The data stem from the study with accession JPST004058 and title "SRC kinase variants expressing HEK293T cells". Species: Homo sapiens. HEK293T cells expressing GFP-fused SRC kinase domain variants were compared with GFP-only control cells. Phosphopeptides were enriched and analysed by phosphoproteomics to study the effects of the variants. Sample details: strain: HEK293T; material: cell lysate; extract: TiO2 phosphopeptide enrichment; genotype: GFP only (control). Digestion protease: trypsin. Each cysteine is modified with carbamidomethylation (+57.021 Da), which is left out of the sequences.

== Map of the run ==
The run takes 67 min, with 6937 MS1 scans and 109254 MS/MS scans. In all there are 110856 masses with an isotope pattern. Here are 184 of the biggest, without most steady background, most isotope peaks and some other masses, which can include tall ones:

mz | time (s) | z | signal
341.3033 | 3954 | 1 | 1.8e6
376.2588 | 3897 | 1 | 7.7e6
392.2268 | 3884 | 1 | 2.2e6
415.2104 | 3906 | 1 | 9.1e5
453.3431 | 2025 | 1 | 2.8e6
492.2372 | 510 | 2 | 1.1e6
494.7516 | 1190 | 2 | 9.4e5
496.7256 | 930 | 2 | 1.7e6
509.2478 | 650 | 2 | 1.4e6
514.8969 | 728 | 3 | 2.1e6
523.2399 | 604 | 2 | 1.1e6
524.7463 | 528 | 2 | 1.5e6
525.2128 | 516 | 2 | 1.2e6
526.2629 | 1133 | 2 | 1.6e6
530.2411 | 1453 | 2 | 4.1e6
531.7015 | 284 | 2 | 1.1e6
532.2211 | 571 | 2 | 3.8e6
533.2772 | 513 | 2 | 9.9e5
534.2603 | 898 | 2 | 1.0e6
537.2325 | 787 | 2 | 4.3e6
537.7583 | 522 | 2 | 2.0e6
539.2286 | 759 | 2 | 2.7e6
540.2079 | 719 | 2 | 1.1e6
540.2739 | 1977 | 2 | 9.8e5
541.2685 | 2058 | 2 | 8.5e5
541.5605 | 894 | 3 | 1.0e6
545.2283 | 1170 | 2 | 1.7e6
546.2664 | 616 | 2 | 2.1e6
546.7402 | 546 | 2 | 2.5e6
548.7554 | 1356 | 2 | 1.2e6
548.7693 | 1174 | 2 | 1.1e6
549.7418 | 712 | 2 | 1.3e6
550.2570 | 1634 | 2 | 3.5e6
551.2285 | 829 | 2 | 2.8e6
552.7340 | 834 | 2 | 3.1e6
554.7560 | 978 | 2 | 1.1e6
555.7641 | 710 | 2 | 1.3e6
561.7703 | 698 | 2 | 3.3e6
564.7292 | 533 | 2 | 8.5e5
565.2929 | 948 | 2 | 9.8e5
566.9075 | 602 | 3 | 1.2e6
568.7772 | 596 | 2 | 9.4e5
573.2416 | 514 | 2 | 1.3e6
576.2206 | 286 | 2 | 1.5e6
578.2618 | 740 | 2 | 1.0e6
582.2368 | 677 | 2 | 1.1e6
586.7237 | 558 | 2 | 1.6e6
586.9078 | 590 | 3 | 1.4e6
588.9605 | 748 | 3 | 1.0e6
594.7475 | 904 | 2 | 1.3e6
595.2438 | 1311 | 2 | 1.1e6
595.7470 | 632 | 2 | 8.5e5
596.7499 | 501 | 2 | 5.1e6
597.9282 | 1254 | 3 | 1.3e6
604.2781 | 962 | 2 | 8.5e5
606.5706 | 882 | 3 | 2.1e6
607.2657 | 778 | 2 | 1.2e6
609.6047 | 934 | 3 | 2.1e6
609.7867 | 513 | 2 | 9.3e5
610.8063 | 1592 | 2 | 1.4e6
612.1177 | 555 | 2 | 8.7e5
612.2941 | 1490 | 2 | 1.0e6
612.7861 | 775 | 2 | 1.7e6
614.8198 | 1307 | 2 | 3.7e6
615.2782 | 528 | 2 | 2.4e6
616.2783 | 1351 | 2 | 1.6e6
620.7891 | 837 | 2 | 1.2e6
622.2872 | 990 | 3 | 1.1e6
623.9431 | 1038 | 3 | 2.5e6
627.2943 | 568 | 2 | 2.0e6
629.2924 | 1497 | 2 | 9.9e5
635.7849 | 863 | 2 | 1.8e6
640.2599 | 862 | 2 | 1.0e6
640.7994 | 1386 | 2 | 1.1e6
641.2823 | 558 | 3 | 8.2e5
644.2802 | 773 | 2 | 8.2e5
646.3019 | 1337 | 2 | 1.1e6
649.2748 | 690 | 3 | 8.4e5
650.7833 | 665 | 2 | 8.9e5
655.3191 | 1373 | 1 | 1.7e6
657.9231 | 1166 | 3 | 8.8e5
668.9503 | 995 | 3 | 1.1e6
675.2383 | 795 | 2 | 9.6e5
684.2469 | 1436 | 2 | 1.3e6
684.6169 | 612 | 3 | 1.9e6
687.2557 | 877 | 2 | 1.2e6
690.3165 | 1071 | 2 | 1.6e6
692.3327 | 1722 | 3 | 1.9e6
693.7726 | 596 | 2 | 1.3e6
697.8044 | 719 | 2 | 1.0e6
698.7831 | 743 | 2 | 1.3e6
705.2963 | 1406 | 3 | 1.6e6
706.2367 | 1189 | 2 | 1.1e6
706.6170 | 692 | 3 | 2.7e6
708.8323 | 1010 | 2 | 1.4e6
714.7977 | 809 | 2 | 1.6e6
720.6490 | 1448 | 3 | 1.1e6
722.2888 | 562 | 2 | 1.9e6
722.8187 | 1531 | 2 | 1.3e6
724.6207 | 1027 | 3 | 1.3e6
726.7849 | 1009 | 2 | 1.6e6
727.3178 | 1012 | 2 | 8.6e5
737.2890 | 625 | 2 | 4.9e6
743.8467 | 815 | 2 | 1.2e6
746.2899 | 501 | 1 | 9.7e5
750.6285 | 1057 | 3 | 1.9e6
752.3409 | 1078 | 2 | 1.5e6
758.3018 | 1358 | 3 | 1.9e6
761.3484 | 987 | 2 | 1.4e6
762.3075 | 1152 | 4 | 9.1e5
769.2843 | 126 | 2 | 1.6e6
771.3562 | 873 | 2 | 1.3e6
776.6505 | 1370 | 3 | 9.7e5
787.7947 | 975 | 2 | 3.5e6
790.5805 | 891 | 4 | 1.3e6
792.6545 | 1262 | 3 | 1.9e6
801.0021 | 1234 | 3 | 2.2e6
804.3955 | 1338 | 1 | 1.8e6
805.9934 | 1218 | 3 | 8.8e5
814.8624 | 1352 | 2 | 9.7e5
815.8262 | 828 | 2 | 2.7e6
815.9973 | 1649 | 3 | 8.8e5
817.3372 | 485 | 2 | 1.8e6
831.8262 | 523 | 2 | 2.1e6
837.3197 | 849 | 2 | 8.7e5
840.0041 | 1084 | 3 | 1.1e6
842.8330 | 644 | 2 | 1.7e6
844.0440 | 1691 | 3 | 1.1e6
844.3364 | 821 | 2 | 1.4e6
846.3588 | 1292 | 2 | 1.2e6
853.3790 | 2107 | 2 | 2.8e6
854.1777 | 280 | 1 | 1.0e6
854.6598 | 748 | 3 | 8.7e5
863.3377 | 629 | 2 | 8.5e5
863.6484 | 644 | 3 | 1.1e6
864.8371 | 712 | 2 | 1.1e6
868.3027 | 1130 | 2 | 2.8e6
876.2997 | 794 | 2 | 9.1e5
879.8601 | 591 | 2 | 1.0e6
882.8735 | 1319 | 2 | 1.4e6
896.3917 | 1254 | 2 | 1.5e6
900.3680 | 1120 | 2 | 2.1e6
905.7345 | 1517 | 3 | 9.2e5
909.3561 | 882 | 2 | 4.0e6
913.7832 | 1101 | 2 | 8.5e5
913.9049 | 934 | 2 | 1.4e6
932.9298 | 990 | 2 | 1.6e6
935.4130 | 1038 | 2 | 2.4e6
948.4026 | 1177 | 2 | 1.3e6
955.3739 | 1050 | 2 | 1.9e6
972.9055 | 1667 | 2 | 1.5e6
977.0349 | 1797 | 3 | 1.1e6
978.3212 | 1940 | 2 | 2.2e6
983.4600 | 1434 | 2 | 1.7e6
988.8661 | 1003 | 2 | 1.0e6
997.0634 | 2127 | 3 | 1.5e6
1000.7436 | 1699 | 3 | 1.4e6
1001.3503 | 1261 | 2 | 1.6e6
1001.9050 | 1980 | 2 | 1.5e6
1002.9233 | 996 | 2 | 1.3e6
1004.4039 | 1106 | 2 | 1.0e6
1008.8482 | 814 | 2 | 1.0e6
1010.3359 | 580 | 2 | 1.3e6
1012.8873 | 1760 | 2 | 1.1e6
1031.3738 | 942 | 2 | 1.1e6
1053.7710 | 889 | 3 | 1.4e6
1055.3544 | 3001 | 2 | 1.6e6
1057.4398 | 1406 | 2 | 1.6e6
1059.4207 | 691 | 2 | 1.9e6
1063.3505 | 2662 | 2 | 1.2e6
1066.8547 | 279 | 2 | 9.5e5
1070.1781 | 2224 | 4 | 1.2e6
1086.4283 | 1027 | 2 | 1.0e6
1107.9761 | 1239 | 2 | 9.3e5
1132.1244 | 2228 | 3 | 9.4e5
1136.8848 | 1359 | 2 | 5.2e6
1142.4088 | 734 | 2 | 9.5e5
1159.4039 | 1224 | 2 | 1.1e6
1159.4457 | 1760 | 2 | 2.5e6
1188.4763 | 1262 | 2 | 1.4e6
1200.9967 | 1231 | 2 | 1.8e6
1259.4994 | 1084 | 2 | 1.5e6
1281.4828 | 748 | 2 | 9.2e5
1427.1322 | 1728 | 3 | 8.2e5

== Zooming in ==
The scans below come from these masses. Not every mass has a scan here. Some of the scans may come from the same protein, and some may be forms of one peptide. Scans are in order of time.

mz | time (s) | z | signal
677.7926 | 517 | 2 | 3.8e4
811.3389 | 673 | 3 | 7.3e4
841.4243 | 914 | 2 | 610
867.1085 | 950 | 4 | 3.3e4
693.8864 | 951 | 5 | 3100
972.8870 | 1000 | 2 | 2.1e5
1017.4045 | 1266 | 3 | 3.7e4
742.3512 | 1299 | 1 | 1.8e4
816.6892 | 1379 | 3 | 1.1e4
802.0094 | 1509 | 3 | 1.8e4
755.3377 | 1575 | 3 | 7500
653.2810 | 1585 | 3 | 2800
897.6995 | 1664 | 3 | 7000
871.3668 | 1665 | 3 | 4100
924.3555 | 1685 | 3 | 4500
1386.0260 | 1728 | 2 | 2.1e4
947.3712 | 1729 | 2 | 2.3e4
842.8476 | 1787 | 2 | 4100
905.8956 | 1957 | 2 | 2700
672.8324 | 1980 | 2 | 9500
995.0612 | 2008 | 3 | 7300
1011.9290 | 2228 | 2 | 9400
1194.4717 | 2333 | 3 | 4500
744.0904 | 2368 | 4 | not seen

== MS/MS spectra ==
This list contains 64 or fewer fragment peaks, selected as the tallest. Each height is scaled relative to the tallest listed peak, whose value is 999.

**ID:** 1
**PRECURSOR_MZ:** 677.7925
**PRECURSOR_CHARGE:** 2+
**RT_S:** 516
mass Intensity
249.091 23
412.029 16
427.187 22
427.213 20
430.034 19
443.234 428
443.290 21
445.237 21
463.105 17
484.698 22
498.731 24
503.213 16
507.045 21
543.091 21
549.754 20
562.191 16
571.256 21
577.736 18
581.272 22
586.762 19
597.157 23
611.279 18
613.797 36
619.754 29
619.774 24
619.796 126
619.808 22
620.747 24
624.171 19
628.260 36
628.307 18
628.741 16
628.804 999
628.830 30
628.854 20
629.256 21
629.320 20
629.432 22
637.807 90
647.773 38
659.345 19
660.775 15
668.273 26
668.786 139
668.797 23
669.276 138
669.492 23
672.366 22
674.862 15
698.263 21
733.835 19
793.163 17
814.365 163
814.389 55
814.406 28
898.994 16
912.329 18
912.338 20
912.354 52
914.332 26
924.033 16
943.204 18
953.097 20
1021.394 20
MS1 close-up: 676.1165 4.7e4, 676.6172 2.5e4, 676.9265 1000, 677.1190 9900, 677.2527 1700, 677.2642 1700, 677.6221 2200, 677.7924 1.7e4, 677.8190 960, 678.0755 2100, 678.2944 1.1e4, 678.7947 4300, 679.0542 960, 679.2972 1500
Matches:
1. ISGEDRSS(ph)PGNR (probable)
Protein: GA-binding protein alpha chain (GABPA, Q06546)
Fragment assignments:
427.187: y7++
443.234: y4
484.698: y8++
577.736: y10++
628.804: prec-H3PO4++
668.786: prec-H2O++
669.276: prec-NH3++
814.365: b8-H3PO4
912.338: b8

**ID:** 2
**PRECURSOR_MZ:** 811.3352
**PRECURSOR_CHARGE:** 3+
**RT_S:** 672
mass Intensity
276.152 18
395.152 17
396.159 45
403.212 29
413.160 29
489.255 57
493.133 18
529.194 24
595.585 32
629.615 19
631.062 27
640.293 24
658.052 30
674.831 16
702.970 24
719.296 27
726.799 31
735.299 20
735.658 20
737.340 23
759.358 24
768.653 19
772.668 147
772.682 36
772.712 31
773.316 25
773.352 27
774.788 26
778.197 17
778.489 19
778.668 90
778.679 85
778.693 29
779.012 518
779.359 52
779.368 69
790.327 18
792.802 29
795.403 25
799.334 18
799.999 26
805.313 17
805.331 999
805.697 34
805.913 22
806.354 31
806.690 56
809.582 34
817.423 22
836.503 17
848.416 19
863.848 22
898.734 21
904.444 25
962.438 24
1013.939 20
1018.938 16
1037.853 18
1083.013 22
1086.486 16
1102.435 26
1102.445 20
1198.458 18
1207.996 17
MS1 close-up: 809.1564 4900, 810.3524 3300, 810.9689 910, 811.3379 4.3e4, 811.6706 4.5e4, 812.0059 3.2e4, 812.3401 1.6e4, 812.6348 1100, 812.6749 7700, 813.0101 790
Matches: unknown

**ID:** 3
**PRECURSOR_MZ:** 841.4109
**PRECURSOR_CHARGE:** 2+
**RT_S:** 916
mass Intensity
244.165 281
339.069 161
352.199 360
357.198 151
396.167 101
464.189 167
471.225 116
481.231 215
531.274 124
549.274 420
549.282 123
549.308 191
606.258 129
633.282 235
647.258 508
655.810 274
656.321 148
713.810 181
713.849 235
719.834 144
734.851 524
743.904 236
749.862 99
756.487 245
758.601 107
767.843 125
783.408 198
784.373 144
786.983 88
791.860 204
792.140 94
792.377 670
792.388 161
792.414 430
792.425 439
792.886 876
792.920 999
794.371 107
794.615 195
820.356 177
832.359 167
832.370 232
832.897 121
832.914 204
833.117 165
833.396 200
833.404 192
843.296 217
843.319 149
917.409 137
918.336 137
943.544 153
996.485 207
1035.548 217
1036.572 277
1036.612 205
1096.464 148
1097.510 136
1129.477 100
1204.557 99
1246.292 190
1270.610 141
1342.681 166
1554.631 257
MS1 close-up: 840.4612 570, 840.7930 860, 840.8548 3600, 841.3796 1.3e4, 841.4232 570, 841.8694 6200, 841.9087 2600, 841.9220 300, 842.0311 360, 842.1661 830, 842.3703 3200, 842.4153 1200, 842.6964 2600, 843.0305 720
Matches: no confident match

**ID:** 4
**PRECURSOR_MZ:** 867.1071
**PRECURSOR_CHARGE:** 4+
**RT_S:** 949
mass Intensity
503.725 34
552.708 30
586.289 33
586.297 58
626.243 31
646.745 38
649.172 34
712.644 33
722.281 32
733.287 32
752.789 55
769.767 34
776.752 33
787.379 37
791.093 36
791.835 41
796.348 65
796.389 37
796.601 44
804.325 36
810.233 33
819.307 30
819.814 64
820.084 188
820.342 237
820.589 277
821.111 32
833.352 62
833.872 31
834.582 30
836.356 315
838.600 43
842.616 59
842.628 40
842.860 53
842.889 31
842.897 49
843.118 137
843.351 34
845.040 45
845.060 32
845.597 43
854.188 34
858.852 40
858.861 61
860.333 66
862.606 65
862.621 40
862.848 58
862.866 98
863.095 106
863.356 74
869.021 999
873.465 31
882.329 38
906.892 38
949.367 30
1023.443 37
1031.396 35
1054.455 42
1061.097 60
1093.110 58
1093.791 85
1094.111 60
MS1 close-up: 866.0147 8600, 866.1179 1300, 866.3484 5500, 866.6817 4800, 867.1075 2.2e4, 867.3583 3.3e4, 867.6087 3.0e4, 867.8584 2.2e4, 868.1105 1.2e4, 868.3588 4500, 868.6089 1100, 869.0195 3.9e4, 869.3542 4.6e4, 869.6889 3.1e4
Matches:
1. ST(ph)PEDHRNSSTETDQQPHS(ph)PDSSSSVHSIR (unlikely)
2. S(ph)TPEDHRNSSTETDQQPHS(ph)PDSSSSVHSIR (unlikely)
3. STPEDHRNS(ph)STETDQQPHS(ph)PDSSSSVHSIR (unlikely)
Protein: Protein Jade-3 (JADE3, Q92613), if the peptide is right
Fragment assignments (first sequence):
503.725: b9-H3PO4++
552.708: b9++
586.289: y11++
646.745: b11++
752.789: b13-H2O++
819.307: b14++
842.616: prec-H3PO4++++
842.860: prec-H3PO4++++ isotope
843.118: prec-H3PO4++++ 2nd isotope
862.606: prec-H2O++++
862.848: prec-NH3++++
863.095: prec-NH3++++ isotope

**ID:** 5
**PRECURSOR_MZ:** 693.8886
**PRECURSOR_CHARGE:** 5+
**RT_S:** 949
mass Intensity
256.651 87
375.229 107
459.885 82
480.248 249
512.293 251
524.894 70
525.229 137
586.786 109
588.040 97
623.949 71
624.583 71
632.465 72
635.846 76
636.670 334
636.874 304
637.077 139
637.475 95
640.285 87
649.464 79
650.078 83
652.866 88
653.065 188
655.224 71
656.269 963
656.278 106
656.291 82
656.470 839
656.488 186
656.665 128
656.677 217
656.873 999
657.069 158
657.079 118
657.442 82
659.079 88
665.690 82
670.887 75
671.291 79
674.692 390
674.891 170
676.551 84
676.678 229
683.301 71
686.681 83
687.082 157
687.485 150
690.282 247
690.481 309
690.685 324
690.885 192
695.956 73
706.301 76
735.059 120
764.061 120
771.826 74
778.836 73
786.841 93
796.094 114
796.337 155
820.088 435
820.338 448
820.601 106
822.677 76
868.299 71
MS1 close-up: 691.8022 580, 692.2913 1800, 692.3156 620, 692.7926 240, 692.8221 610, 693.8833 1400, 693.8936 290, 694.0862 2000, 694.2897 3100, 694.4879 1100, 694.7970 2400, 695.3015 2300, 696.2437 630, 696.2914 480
Matches:
1. ST(ph)PEDHRNSSTETDQQPHS(ph)PDSSSSVHSIR (unlikely)
2. S(ph)TPEDHRNSSTETDQQPHS(ph)PDSSSSVHSIR (unlikely)
3. STPEDHRNS(ph)STETDQQPHS(ph)PDSSSSVHSIR (unlikely)
4. STPEDHRNSS(ph)TETDQQPHS(ph)PDSSSSVHSIR (unlikely)
Protein: Protein Jade-3 (JADE3, Q92613), if the peptide is right
Fragment assignments (first sequence):
256.651: y4++
375.229: y3
480.248: y9++
512.293: y4
524.894: y14+++
690.282: prec-H2O^5
690.481: prec-NH3^5
690.685: prec-NH3^5 isotope
690.885: prec-NH3^5 2nd isotope
786.841: y14++

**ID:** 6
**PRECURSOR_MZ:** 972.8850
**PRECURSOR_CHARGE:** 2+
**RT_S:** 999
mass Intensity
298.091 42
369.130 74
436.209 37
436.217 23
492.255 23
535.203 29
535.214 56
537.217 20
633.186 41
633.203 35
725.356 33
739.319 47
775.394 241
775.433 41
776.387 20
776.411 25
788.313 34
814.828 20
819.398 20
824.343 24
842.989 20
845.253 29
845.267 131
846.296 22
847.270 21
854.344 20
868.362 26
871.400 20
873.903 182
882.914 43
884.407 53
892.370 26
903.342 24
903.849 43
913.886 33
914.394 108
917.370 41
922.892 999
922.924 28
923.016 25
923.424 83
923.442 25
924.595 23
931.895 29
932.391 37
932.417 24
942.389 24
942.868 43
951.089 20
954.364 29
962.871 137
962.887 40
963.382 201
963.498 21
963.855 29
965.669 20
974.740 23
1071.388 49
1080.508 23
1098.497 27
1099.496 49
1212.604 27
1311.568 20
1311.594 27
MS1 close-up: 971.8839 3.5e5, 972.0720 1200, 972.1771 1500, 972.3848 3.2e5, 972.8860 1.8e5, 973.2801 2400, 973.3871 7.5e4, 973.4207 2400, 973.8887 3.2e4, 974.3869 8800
Matches:
1. Y(ph)NFQAPAT(ph)NARDSSSR (unlikely)
2. Y(ph)NFQAPATNARDS(ph)SSR (unlikely)
3. YNFQAPATNARDS(ph)S(ph)SR (unlikely)
4. QS(ph)ADSSSSRSSSSSSSSSR picked at isotope +1 (unlikely)
Protein: Contactin-associated protein-like 2 (CNTNAP2, Q9UHC6), if the peptide is right
Fragment assignments (first sequence):
436.217: y4
537.217: y9++
633.203: b4

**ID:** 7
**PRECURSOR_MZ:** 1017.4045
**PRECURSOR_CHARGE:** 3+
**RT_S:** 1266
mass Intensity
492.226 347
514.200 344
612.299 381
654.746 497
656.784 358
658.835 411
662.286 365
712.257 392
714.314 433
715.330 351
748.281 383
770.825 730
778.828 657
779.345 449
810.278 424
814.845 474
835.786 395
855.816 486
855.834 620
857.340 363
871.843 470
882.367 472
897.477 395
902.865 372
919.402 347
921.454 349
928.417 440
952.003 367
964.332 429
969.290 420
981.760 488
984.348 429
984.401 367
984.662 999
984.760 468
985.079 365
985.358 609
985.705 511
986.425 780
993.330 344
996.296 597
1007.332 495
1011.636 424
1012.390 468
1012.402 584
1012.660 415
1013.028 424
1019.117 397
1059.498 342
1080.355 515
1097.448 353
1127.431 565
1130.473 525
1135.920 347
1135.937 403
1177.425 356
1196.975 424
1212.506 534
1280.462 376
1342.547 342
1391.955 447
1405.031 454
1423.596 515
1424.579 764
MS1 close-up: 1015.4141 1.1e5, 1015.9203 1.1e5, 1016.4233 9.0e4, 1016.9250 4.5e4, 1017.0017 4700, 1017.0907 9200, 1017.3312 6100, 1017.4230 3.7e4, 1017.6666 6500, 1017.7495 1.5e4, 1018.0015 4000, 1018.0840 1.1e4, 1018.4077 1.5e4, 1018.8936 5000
Matches:
1. ASHPTAESSSEQGASEADIDSDSGY(ph)CSPK (possible)
2. ASHPTAESSSEQGASEADIDSDSGYCS(ph)PK (unlikely)
3. ASHPTAESSSEQGASEADIDSDS(ph)GYCSPK (unlikely)
Protein: Selenocysteine insertion sequence-binding protein 2-like (SECISBP2L, Q93073)
Fragment assignments (first sequence):
654.746: y11++
662.286: b14-NH3++
712.257: y12++
714.314: b15++
778.828: b16++
855.816: y15++
871.843: b18++
919.402: b19-H2O++
928.417: b19++
984.760: prec-H3PO4+++
993.330: y8
1080.355: y9
1130.473: b23++
1212.506: b12
1280.462: b25++

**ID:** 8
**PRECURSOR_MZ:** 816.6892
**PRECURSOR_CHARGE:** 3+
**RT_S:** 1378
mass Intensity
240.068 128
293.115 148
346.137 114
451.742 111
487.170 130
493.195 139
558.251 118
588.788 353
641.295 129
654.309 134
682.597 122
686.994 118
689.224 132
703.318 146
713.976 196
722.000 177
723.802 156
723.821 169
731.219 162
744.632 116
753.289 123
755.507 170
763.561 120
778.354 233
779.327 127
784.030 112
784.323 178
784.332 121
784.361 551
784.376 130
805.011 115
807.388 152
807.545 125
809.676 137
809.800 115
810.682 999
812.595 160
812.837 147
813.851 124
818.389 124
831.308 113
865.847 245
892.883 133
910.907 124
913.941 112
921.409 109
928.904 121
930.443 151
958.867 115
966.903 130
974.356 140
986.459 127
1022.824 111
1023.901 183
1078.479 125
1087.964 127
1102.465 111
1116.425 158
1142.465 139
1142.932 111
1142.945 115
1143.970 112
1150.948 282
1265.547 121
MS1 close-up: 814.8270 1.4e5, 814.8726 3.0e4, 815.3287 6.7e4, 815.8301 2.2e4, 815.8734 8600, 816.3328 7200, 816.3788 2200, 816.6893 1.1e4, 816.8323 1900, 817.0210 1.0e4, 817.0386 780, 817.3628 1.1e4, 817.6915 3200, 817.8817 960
Matches:
1. EYAENIGDGRS(ph)PEFRENEQK (probable)
Protein: Beta-catenin-like protein 1 (CTNNBL1, Q8WYA6)
Fragment assignments:
293.115: b2
346.137: b3-H2O
493.195: b4
588.788: y9++
784.030: prec-H3PO4+++
810.682: prec-H2O+++
921.409: y15++
1078.479: y18++
1142.465: b19-H2O++

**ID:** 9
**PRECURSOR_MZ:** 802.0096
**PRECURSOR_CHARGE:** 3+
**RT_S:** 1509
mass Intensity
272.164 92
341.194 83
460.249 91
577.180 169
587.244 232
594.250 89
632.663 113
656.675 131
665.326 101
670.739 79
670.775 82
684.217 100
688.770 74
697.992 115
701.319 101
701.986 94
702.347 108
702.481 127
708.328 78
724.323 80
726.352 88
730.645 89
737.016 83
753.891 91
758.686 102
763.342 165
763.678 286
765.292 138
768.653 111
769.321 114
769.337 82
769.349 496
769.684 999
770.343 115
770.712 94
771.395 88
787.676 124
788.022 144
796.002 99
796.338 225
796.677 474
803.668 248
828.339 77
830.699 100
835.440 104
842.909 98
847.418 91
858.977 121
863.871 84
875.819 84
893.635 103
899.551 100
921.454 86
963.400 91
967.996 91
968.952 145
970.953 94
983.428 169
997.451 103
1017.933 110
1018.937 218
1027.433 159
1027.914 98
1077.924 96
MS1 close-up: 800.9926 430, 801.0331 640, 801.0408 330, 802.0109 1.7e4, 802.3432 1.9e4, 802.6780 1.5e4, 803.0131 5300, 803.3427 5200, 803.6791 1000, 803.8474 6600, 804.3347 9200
Matches:
1. VDHGAEIITQS(ph)PGRS(ph)SVAS(ph)PR (unlikely)
2. VDHGAEIITQS(ph)PGRSS(ph)VAS(ph)PR (unlikely)
Protein: Microtubule-associated protein 2 (MAP2, P11137), if the peptide is right
Fragment assignments (first sequence):
341.194: y3-H3PO4
587.244: y10++
670.739: y11++
730.645: y19+++
769.349: prec-H3PO4+++
769.684: prec-H3PO4+++ isotope
796.002: prec-H2O+++
796.338: prec-NH3+++
796.677: prec-NH3+++ isotope
835.440: b8
983.428: b18++
1017.933: b19-H3PO4++

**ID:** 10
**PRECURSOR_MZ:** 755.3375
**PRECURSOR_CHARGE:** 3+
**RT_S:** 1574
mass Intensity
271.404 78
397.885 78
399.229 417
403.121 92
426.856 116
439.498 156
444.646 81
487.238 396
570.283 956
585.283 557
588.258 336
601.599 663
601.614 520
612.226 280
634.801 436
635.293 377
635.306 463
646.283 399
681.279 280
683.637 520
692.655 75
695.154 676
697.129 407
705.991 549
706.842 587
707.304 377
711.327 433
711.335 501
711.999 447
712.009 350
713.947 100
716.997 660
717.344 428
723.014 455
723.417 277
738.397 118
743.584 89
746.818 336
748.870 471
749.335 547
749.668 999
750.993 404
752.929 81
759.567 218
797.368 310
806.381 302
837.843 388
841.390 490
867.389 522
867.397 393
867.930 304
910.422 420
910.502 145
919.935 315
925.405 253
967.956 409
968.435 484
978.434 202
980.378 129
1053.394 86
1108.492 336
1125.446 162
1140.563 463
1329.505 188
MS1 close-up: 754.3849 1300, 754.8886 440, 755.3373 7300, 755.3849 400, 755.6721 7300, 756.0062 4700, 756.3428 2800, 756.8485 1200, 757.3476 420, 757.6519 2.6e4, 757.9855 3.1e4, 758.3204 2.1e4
Matches:
1. QS(ph)LSSADNLESDAQGHQVAAR (unlikely)
2. QSLSS(ph)ADNLESDAQGHQVAAR (unlikely)
3. QSLS(ph)SADNLESDAQGHQVAAR (unlikely)
Protein: Brefeldin A-inhibited guanine nucleotide-exchange protein 2 (ARFGEF2, Q9Y6D5)
Fragment assignments (first sequence):
399.229: y4-NH3
570.283: y11++
634.801: y12++
635.306: y12++ isotope
738.397: y7
749.335: prec-H2O+++
749.668: prec-NH3+++
797.368: y15-NH3++
841.390: y16++
925.405: b18-H3PO4++
1125.446: b10

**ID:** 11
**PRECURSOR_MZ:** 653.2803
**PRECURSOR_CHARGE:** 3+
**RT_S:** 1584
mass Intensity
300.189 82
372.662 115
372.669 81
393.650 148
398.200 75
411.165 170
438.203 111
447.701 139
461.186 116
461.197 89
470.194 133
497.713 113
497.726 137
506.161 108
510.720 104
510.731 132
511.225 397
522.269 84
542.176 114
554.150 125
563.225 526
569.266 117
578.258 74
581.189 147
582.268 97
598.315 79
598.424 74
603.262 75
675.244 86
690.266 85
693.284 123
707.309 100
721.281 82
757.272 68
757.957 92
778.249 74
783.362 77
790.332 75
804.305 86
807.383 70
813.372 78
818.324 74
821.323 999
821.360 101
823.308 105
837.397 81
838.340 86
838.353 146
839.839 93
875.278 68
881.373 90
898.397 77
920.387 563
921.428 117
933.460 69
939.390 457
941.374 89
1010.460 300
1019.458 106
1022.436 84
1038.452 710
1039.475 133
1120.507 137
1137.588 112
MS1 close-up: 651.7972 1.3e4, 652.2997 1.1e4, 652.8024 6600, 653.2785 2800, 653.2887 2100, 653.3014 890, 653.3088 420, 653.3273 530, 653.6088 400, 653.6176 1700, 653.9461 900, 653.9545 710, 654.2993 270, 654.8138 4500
Matches:
1. YREEEMTVVEEADDDK (probable)
Protein: Beta-catenin-like protein 1 (CTNNBL1, Q8WYA6)
Fragment assignments:
411.165: y7++
461.197: b7-H2O++
470.194: b7++
510.731: b8-H2O++
511.225: b8-NH3++
563.225: y5
569.266: b9++
578.258: b4
675.244: y6-NH3
690.266: b5-NH3
707.309: b5
804.305: y7-NH3
821.323: y7
838.340: b6
839.839: b14-H2O++
920.387: y8
939.390: b7
1010.460: a8
1019.458: y9
1038.452: b8
1120.507: y10

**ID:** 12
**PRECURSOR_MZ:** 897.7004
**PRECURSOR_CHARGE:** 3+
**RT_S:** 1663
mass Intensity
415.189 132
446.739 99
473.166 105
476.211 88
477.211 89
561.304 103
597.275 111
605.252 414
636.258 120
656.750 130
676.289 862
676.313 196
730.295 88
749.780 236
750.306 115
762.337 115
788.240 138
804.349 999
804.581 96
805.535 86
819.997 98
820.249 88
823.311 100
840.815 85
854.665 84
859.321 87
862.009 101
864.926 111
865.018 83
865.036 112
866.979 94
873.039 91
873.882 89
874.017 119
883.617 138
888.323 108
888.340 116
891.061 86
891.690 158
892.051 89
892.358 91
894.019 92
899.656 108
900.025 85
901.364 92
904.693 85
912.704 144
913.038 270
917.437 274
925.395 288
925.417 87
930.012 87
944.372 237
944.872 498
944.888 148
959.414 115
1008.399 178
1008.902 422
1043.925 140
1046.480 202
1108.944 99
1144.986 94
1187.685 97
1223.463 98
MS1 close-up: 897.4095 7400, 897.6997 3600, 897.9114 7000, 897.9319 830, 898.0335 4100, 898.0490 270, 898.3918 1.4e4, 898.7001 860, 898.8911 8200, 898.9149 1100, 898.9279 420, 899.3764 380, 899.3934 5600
Matches:
1. GAASQARGS(ph)DSEDGEFEIQAEDDAR (unlikely)
2. GAAS(ph)QARGSDSEDGEFEIQAEDDAR (unlikely)
3. GAASQARGSDS(ph)EDGEFEIQAEDDAR (unlikely)
Protein: ATP-dependent RNA helicase DDX54 (DDX54, Q8TDD1)
Fragment assignments (first sequence):
415.189: b5
476.211: y4
597.275: y10++
605.252: y5
636.258: b14-H3PO4++
656.750: b13++
676.289: y6
749.780: b15++
804.349: y7
823.311: b16++
865.036: prec-H3PO4+++
891.690: prec-H2O+++
917.437: y8
944.372: b18++
944.872: b18++ isotope
959.414: b19-H3PO4++
1008.399: b19++
1008.902: b19++ isotope
1043.925: b20++
1046.480: y9
1223.463: b23++

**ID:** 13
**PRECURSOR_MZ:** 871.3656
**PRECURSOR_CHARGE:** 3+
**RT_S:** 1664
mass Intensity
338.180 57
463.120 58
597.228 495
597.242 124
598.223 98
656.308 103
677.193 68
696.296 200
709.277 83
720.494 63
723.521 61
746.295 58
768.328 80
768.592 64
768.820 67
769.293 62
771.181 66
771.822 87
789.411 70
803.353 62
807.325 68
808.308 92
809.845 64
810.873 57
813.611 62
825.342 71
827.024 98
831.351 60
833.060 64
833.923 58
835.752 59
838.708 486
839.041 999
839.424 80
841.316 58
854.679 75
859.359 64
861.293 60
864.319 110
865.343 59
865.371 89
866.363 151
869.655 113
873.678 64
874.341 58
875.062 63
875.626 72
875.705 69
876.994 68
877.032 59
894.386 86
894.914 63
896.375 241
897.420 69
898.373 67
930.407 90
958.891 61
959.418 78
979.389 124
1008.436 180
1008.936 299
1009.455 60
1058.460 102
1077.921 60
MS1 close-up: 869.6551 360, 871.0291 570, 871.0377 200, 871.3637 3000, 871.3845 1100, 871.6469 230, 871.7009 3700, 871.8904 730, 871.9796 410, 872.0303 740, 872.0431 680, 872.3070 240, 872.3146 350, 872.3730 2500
Matches:
1. SHISETPLDSES(ph)PQQAEVS(ph)PDAK (likely)
2. SHISETPLDS(ph)ESPQQAEVS(ph)PDAK (unlikely)
Protein: Very large A-kinase anchor protein (CRYBG3, Q68DQ2)
Fragment assignments (first sequence):
338.180: b3
597.228: y5
696.296: y6
807.325: y7-H2O
808.308: y7-NH3
825.342: y7
838.708: prec-H3PO4+++
839.041: prec-H3PO4+++ isotope
865.371: prec-H2O+++
874.341: y15++
894.386: b16++
896.375: y8
930.407: y17-H3PO4++
958.891: b17++
979.389: y17++
1008.436: b18++
1008.936: b18++ isotope

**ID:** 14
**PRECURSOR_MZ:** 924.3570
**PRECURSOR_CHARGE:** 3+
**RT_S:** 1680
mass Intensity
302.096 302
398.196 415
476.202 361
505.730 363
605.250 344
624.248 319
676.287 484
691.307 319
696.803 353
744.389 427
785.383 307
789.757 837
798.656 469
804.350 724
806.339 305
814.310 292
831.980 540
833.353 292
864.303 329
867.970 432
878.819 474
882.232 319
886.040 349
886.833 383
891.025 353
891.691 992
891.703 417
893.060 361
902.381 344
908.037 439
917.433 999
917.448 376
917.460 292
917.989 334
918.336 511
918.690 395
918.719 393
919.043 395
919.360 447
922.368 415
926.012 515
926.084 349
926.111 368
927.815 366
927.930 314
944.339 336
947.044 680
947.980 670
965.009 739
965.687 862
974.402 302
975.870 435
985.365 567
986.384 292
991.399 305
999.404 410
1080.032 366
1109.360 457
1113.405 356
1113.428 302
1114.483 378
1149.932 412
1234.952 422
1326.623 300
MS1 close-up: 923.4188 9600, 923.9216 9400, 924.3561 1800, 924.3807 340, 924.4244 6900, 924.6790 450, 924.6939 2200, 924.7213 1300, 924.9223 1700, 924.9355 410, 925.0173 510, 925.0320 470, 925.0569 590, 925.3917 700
Matches:
1. GAAS(ph)QARGS(ph)DSEDGEFEIQAEDDAR (possible)
2. GAAS(ph)QARGSDS(ph)EDGEFEIQAEDDAR (unlikely)
3. GAASQARGS(ph)DS(ph)EDGEFEIQAEDDAR (unlikely)
Protein: ATP-dependent RNA helicase DDX54 (DDX54, Q8TDD1)
Fragment assignments (first sequence):
302.096: int EDG
476.202: y4
605.250: y5
676.287: y6
789.757: b15++
804.350: y7
814.310: b16-H3PO4++
878.819: b17-H3PO4++
891.691: prec-H3PO4+++
917.433: y8
918.336: prec-H2O+++
918.690: prec-NH3+++
927.815: b17++
999.404: b19-H3PO4++

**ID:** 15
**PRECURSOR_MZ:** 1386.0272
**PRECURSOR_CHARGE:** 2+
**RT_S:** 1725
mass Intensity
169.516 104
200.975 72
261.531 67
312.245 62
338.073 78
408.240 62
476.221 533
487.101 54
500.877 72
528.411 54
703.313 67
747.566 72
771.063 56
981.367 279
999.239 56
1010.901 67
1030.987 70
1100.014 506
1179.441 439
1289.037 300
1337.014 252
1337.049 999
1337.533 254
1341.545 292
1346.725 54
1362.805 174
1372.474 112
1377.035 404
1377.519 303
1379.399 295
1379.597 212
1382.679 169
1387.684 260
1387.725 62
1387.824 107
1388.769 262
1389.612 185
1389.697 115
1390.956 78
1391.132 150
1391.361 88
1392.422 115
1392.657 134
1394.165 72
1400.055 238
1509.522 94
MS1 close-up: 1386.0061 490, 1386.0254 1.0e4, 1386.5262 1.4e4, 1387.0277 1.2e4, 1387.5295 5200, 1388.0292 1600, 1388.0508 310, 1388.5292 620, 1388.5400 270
Matches:
1. GAAS(ph)QARGSDS(ph)EDGEFEIQAEDDAR (unlikely)
2. GAASQARGS(ph)DS(ph)EDGEFEIQAEDDAR (unlikely)
3. GAAS(ph)QARGS(ph)DSEDGEFEIQAEDDAR (unlikely)
Protein: ATP-dependent RNA helicase DDX54 (DDX54, Q8TDD1), if the peptide is right
Fragment assignments (first sequence):
981.367: b10
1179.441: b12-H3PO4
1337.049: prec-H3PO4++
1377.035: prec-H2O++
1377.519: prec-NH3++
1379.597: y12
1392.422: b13

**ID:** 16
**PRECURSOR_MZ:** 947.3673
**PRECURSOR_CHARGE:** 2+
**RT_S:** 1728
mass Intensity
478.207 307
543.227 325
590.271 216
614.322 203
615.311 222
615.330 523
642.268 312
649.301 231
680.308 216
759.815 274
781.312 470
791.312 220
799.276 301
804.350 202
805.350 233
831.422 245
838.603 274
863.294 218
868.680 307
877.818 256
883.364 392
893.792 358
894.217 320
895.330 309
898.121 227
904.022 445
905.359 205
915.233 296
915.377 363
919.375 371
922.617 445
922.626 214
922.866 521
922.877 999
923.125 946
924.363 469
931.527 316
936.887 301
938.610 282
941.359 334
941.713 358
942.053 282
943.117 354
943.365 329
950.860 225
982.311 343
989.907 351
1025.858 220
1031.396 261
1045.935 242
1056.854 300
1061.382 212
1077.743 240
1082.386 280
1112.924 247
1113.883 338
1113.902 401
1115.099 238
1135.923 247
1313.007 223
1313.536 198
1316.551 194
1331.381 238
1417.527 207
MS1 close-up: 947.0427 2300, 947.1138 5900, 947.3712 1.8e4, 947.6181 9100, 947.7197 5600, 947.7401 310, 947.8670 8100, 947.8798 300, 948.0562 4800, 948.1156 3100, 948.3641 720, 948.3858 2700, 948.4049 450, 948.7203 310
Matches:
1. EKNKNS(ph)DGGS(ph)DPETQK (unlikely)
2. EKNKNS(ph)DGGSDPET(ph)QK (unlikely)
Protein: WW domain-binding protein 4 (WBP4, O75554), if the peptide is right
Fragment assignments (first sequence):
614.322: b5
781.312: b6
941.359: y8

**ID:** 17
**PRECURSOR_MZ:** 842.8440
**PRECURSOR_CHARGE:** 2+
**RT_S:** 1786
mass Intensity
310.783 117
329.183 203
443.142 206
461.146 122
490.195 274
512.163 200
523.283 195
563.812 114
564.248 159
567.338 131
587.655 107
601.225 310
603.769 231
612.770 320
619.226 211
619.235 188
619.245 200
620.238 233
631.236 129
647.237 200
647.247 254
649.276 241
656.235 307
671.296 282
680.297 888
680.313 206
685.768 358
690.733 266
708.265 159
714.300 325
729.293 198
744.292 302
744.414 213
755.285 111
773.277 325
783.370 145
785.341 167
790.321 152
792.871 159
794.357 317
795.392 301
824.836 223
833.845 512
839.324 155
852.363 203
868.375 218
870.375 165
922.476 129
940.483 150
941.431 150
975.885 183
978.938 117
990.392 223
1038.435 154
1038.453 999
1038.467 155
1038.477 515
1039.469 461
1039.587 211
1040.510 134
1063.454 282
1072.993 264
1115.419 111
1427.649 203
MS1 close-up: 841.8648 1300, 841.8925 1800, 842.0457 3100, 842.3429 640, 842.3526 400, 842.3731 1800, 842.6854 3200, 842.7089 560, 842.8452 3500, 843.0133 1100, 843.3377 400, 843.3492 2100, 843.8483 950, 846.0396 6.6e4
Matches:
1. EESDWPASGSSS(ph)PLR (possible)
2. EESDWPASGS(ph)SSPLR (unlikely)
3. EESDWPASGSS(ph)SPLR (unlikely)
4. EESDWPAS(ph)GSSSPLR (unlikely)
Protein: PHD finger protein 23 (PHF23, Q9BUL5)
Fragment assignments (first sequence):
443.142: b4-H2O
461.146: b4
603.769: y11-H2O++
612.770: y11++
619.235: a5
647.237: b5
744.292: b6
833.845: prec-H2O++
852.363: y8-H2O
870.375: y8
940.483: y10-H3PO4
1038.467: y10
1115.419: b11-H2O

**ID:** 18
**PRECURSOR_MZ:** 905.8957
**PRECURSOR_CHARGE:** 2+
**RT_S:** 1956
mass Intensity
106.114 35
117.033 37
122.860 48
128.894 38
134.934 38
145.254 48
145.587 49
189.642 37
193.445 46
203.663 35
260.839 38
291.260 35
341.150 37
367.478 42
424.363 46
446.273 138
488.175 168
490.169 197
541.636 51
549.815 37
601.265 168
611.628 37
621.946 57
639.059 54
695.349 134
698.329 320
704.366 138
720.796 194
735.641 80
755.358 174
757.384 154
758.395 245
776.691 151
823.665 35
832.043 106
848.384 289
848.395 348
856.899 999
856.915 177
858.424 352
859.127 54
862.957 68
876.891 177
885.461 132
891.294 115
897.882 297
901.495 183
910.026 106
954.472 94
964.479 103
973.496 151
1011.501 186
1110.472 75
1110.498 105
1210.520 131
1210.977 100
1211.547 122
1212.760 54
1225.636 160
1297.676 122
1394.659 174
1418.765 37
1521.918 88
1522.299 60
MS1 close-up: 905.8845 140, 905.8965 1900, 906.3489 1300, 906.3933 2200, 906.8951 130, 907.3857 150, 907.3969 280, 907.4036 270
Matches:
1. (ac)-MENALTGS(ph)QSSHASLR (probable)
Protein: STARD3 N-terminal-like protein (STARD3NL, O95772)
Fragment assignments:
446.273: y4
488.175: b4
601.265: b5
757.384: y7
856.899: prec-H3PO4++
885.461: y8
954.472: y9-H3PO4
1011.501: y10-H3PO4
1210.520: y11
1225.636: y12-H3PO4
1394.659: y13

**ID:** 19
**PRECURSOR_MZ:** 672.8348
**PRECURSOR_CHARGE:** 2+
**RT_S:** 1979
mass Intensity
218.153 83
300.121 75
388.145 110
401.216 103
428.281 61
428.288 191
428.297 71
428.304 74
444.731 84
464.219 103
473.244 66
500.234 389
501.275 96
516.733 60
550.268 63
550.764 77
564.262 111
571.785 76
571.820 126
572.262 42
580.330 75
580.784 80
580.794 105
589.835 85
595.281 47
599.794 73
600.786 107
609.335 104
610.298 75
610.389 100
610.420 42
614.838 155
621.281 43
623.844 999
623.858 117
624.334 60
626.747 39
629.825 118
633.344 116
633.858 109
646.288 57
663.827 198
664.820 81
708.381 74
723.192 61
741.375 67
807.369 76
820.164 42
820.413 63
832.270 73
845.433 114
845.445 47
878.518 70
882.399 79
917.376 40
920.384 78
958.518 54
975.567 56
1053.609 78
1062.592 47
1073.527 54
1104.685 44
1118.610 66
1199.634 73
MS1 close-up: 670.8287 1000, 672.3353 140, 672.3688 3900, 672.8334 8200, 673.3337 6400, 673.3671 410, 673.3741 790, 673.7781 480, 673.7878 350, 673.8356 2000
Matches:
1. SPSDLHIS(ph)PLAK (confident)
Protein: Protein Wiz (WIZ, O95785)
Fragment assignments:
218.153: y2
300.121: int PSD
428.288: y4
500.234: b5
564.262: b10++
571.785: y10-H2O++
580.330: y11-H3PO4++
580.794: y10++
595.281: y5
610.389: y6-H3PO4
623.844: prec-H3PO4++
663.827: prec-H2O++
708.381: y6
845.433: y7
917.376: b8
958.518: y8
975.567: y9-H3PO4
1062.592: y10-H3PO4
1073.527: y9

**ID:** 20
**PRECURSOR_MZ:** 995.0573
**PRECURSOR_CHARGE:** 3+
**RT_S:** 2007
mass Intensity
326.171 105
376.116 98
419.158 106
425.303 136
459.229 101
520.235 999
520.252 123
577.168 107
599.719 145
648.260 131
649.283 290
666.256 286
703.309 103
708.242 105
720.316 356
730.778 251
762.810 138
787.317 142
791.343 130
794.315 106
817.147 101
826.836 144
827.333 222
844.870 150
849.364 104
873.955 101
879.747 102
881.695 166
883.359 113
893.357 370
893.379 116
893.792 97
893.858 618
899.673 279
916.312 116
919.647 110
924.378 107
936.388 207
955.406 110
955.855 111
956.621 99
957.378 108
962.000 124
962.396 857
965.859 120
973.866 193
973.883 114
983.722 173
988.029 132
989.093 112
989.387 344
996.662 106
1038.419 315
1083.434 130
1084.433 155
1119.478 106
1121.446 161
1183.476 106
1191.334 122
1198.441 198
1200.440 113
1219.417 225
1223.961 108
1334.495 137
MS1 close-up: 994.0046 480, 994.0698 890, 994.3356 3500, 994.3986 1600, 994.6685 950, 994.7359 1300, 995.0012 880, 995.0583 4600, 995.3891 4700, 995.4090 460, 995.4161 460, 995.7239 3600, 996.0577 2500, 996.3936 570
Matches:
1. APYQENDGYCPDLELS(ph)DSEAESDGNK (probable)
Protein: Protein Jade-3 (JADE3, Q92613)
Fragment assignments:
326.171: int PDL
520.235: y5
649.283: y6
666.256: y12++
703.309: b6
720.316: y7
730.778: y13++
787.317: y14++
849.364: y8
893.357: y16++
893.858: y16++ isotope
924.378: y17-H3PO4++
936.388: y9
962.396: prec-H3PO4+++
989.387: prec-NH3+++
1038.419: b9
1083.434: y19++
1198.441: b10

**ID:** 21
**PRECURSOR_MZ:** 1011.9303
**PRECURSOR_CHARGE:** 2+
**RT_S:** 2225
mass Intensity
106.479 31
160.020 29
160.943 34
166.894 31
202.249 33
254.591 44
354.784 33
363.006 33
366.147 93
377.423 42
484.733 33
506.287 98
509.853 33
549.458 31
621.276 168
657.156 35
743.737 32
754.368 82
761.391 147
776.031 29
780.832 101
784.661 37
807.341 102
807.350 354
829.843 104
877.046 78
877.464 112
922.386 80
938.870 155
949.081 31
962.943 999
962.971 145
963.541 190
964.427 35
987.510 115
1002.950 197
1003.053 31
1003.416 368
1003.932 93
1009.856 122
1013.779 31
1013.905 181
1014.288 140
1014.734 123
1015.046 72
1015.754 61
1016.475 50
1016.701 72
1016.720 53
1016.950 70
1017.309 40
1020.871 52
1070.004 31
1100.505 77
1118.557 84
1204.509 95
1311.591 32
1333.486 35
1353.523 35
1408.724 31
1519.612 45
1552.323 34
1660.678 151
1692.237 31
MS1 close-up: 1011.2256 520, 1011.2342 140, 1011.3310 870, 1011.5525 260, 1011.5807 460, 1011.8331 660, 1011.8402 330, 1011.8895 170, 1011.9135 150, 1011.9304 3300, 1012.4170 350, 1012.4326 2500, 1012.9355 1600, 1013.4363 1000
Matches:
1. MSFEILRGS(ph)DGEDSASGGK (probable)
Protein: Separin (ESPL1, Q14674)
Fragment assignments:
366.147: b3
621.276: y7
807.350: y9
877.464: b7
922.386: y10
938.870: b18++
962.943: prec-H3PO4++
1003.416: prec-NH3++
1204.509: y13-H3PO4

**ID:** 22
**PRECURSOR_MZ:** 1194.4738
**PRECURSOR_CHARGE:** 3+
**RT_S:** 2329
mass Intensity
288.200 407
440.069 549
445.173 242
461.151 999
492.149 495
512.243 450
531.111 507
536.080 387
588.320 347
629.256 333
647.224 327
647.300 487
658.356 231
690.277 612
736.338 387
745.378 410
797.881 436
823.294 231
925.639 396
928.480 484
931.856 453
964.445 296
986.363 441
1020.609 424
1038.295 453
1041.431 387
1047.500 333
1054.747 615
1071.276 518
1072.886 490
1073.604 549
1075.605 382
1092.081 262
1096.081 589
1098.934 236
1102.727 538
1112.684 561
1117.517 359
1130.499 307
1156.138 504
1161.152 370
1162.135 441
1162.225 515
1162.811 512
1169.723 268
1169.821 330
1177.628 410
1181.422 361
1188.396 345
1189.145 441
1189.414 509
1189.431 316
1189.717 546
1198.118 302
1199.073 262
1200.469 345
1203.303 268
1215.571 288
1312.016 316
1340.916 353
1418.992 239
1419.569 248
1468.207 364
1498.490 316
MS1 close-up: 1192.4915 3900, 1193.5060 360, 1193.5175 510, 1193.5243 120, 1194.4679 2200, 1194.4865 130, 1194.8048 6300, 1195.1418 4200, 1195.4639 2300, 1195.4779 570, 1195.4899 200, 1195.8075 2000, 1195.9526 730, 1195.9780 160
Matches:
1. EESDWPASGSSS(ph)PLRGESAADS(ph)DGWDSAPSDLR (unlikely)
2. EESDWPASGSSSPLRGES(ph)AADS(ph)DGWDSAPSDLR (unlikely)
3. EESDWPASGSS(ph)SPLRGESAADS(ph)DGWDSAPSDLR (unlikely)
4. EESDWPASGS(ph)SSPLRGESAADS(ph)DGWDSAPSDLR (unlikely)
Protein: PHD finger protein 23 (PHF23, Q9BUL5), if the peptide is right
Fragment assignments (first sequence):
288.200: y2
461.151: b4
647.224: b5
658.356: y6
745.378: y7
1041.431: b20++
1098.934: b21++
1312.016: y24++
1418.992: b26++
1419.569: y27++

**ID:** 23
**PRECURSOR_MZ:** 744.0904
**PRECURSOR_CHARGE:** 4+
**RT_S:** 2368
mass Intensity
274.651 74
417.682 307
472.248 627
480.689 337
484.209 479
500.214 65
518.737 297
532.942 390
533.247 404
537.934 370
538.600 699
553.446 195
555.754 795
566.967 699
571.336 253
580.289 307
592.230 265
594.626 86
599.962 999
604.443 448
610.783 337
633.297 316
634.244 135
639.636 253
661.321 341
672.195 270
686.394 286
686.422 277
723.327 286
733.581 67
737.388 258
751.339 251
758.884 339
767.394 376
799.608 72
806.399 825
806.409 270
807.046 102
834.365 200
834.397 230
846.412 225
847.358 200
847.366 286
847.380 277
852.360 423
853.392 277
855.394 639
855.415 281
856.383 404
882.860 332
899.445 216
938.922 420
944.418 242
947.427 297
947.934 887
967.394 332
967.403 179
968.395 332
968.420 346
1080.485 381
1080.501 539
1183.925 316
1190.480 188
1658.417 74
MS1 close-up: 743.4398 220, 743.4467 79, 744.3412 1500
Matches:
1. EVHDELEDLPSPPPPLS(ph)PPPTTS(ph)PHK (likely)
2. EVHDELEDLPSPPPPLS(ph)PPPTT(ph)SPHK (unlikely)
3. EVHDELEDLPSPPPPLS(ph)PPPT(ph)TSPHK (unlikely)
Protein: Gephyrin (GPHN, Q9NQX3)
Fragment assignments (first sequence):
417.682: b7-H2O++
472.248: y9-H3PO4++
484.209: b8++
555.754: y10-H3PO4++
592.230: b5-H2O
723.327: b6
806.399: y15-H3PO4++
834.365: b7-H2O
847.366: y7
852.360: b7
855.394: y15++
938.922: y17-NH3++
944.418: y8
947.427: y17++
967.403: b8
1080.485: b9
1190.480: y10-H2O

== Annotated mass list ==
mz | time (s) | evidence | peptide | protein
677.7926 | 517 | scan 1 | ISGEDRSS(ph)PGNR | GABPA
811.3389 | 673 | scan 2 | unlabelled | -
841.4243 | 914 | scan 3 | unlabelled | -
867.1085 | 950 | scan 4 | ST(ph)PEDHRNSSTETDQQPHS(ph)PDSSSSVHSIR (only a guess) | JADE3, if the peptide is right
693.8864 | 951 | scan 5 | ST(ph)PEDHRNSSTETDQQPHS(ph)PDSSSSVHSIR (only a guess) | JADE3, if the peptide is right
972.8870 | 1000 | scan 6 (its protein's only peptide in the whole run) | Y(ph)NFQAPAT(ph)NARDSSSR (only a guess) | CNTNAP2, if the peptide is right (rests on one peptide)
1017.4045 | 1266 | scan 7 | ASHPTAESSSEQGASEADIDSDSGY(ph)CSPK (site uncertain) | SECISBP2L
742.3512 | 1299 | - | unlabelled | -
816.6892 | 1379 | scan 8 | EYAENIGDGRS(ph)PEFRENEQK | CTNNBL1
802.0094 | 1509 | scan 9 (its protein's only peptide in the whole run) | VDHGAEIITQS(ph)PGRS(ph)SVAS(ph)PR (only a guess) | MAP2, if the peptide is right (rests on one peptide)
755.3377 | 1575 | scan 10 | QS(ph)LSSADNLESDAQGHQVAAR (site uncertain) | ARFGEF2
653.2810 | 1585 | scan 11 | YREEEMTVVEEADDDK | CTNNBL1
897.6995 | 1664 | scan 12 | GAASQARGS(ph)DSEDGEFEIQAEDDAR (site uncertain) | DDX54
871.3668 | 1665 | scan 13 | SHISETPLDSES(ph)PQQAEVS(ph)PDAK (site uncertain) | CRYBG3
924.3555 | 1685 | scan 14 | GAAS(ph)QARGS(ph)DSEDGEFEIQAEDDAR (site uncertain) | DDX54
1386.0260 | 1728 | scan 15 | GAAS(ph)QARGSDS(ph)EDGEFEIQAEDDAR (only a guess) | DDX54, if the peptide is right
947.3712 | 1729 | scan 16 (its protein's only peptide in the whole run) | EKNKNS(ph)DGGS(ph)DPETQK (only a guess) | WBP4, if the peptide is right (rests on one peptide)
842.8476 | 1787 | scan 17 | EESDWPASGSSS(ph)PLR (site uncertain) | PHF23
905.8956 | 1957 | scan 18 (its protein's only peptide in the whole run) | (ac)-MENALTGS(ph)QSSHASLR | STARD3NL (rests on one peptide)
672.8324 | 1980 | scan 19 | SPSDLHIS(ph)PLAK | WIZ
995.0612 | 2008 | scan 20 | APYQENDGYCPDLELS(ph)DSEAESDGNK | JADE3
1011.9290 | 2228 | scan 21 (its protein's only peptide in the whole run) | MSFEILRGS(ph)DGEDSASGGK | ESPL1 (rests on one peptide)
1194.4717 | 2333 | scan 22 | EESDWPASGSSS(ph)PLRGESAADS(ph)DGWDSAPSDLR (only a guess) | PHF23, if the peptide is right
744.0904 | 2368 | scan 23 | EVHDELEDLPSPPPPLS(ph)PPPTTS(ph)PHK (site uncertain) | GPHN

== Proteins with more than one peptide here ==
- Scans 8 and 11: 2 peptides of Beta-catenin-like protein 1 (CTNNBL1, Q8WYA6). These scans cover residues 41-56 and 535-554 of its 563 residues.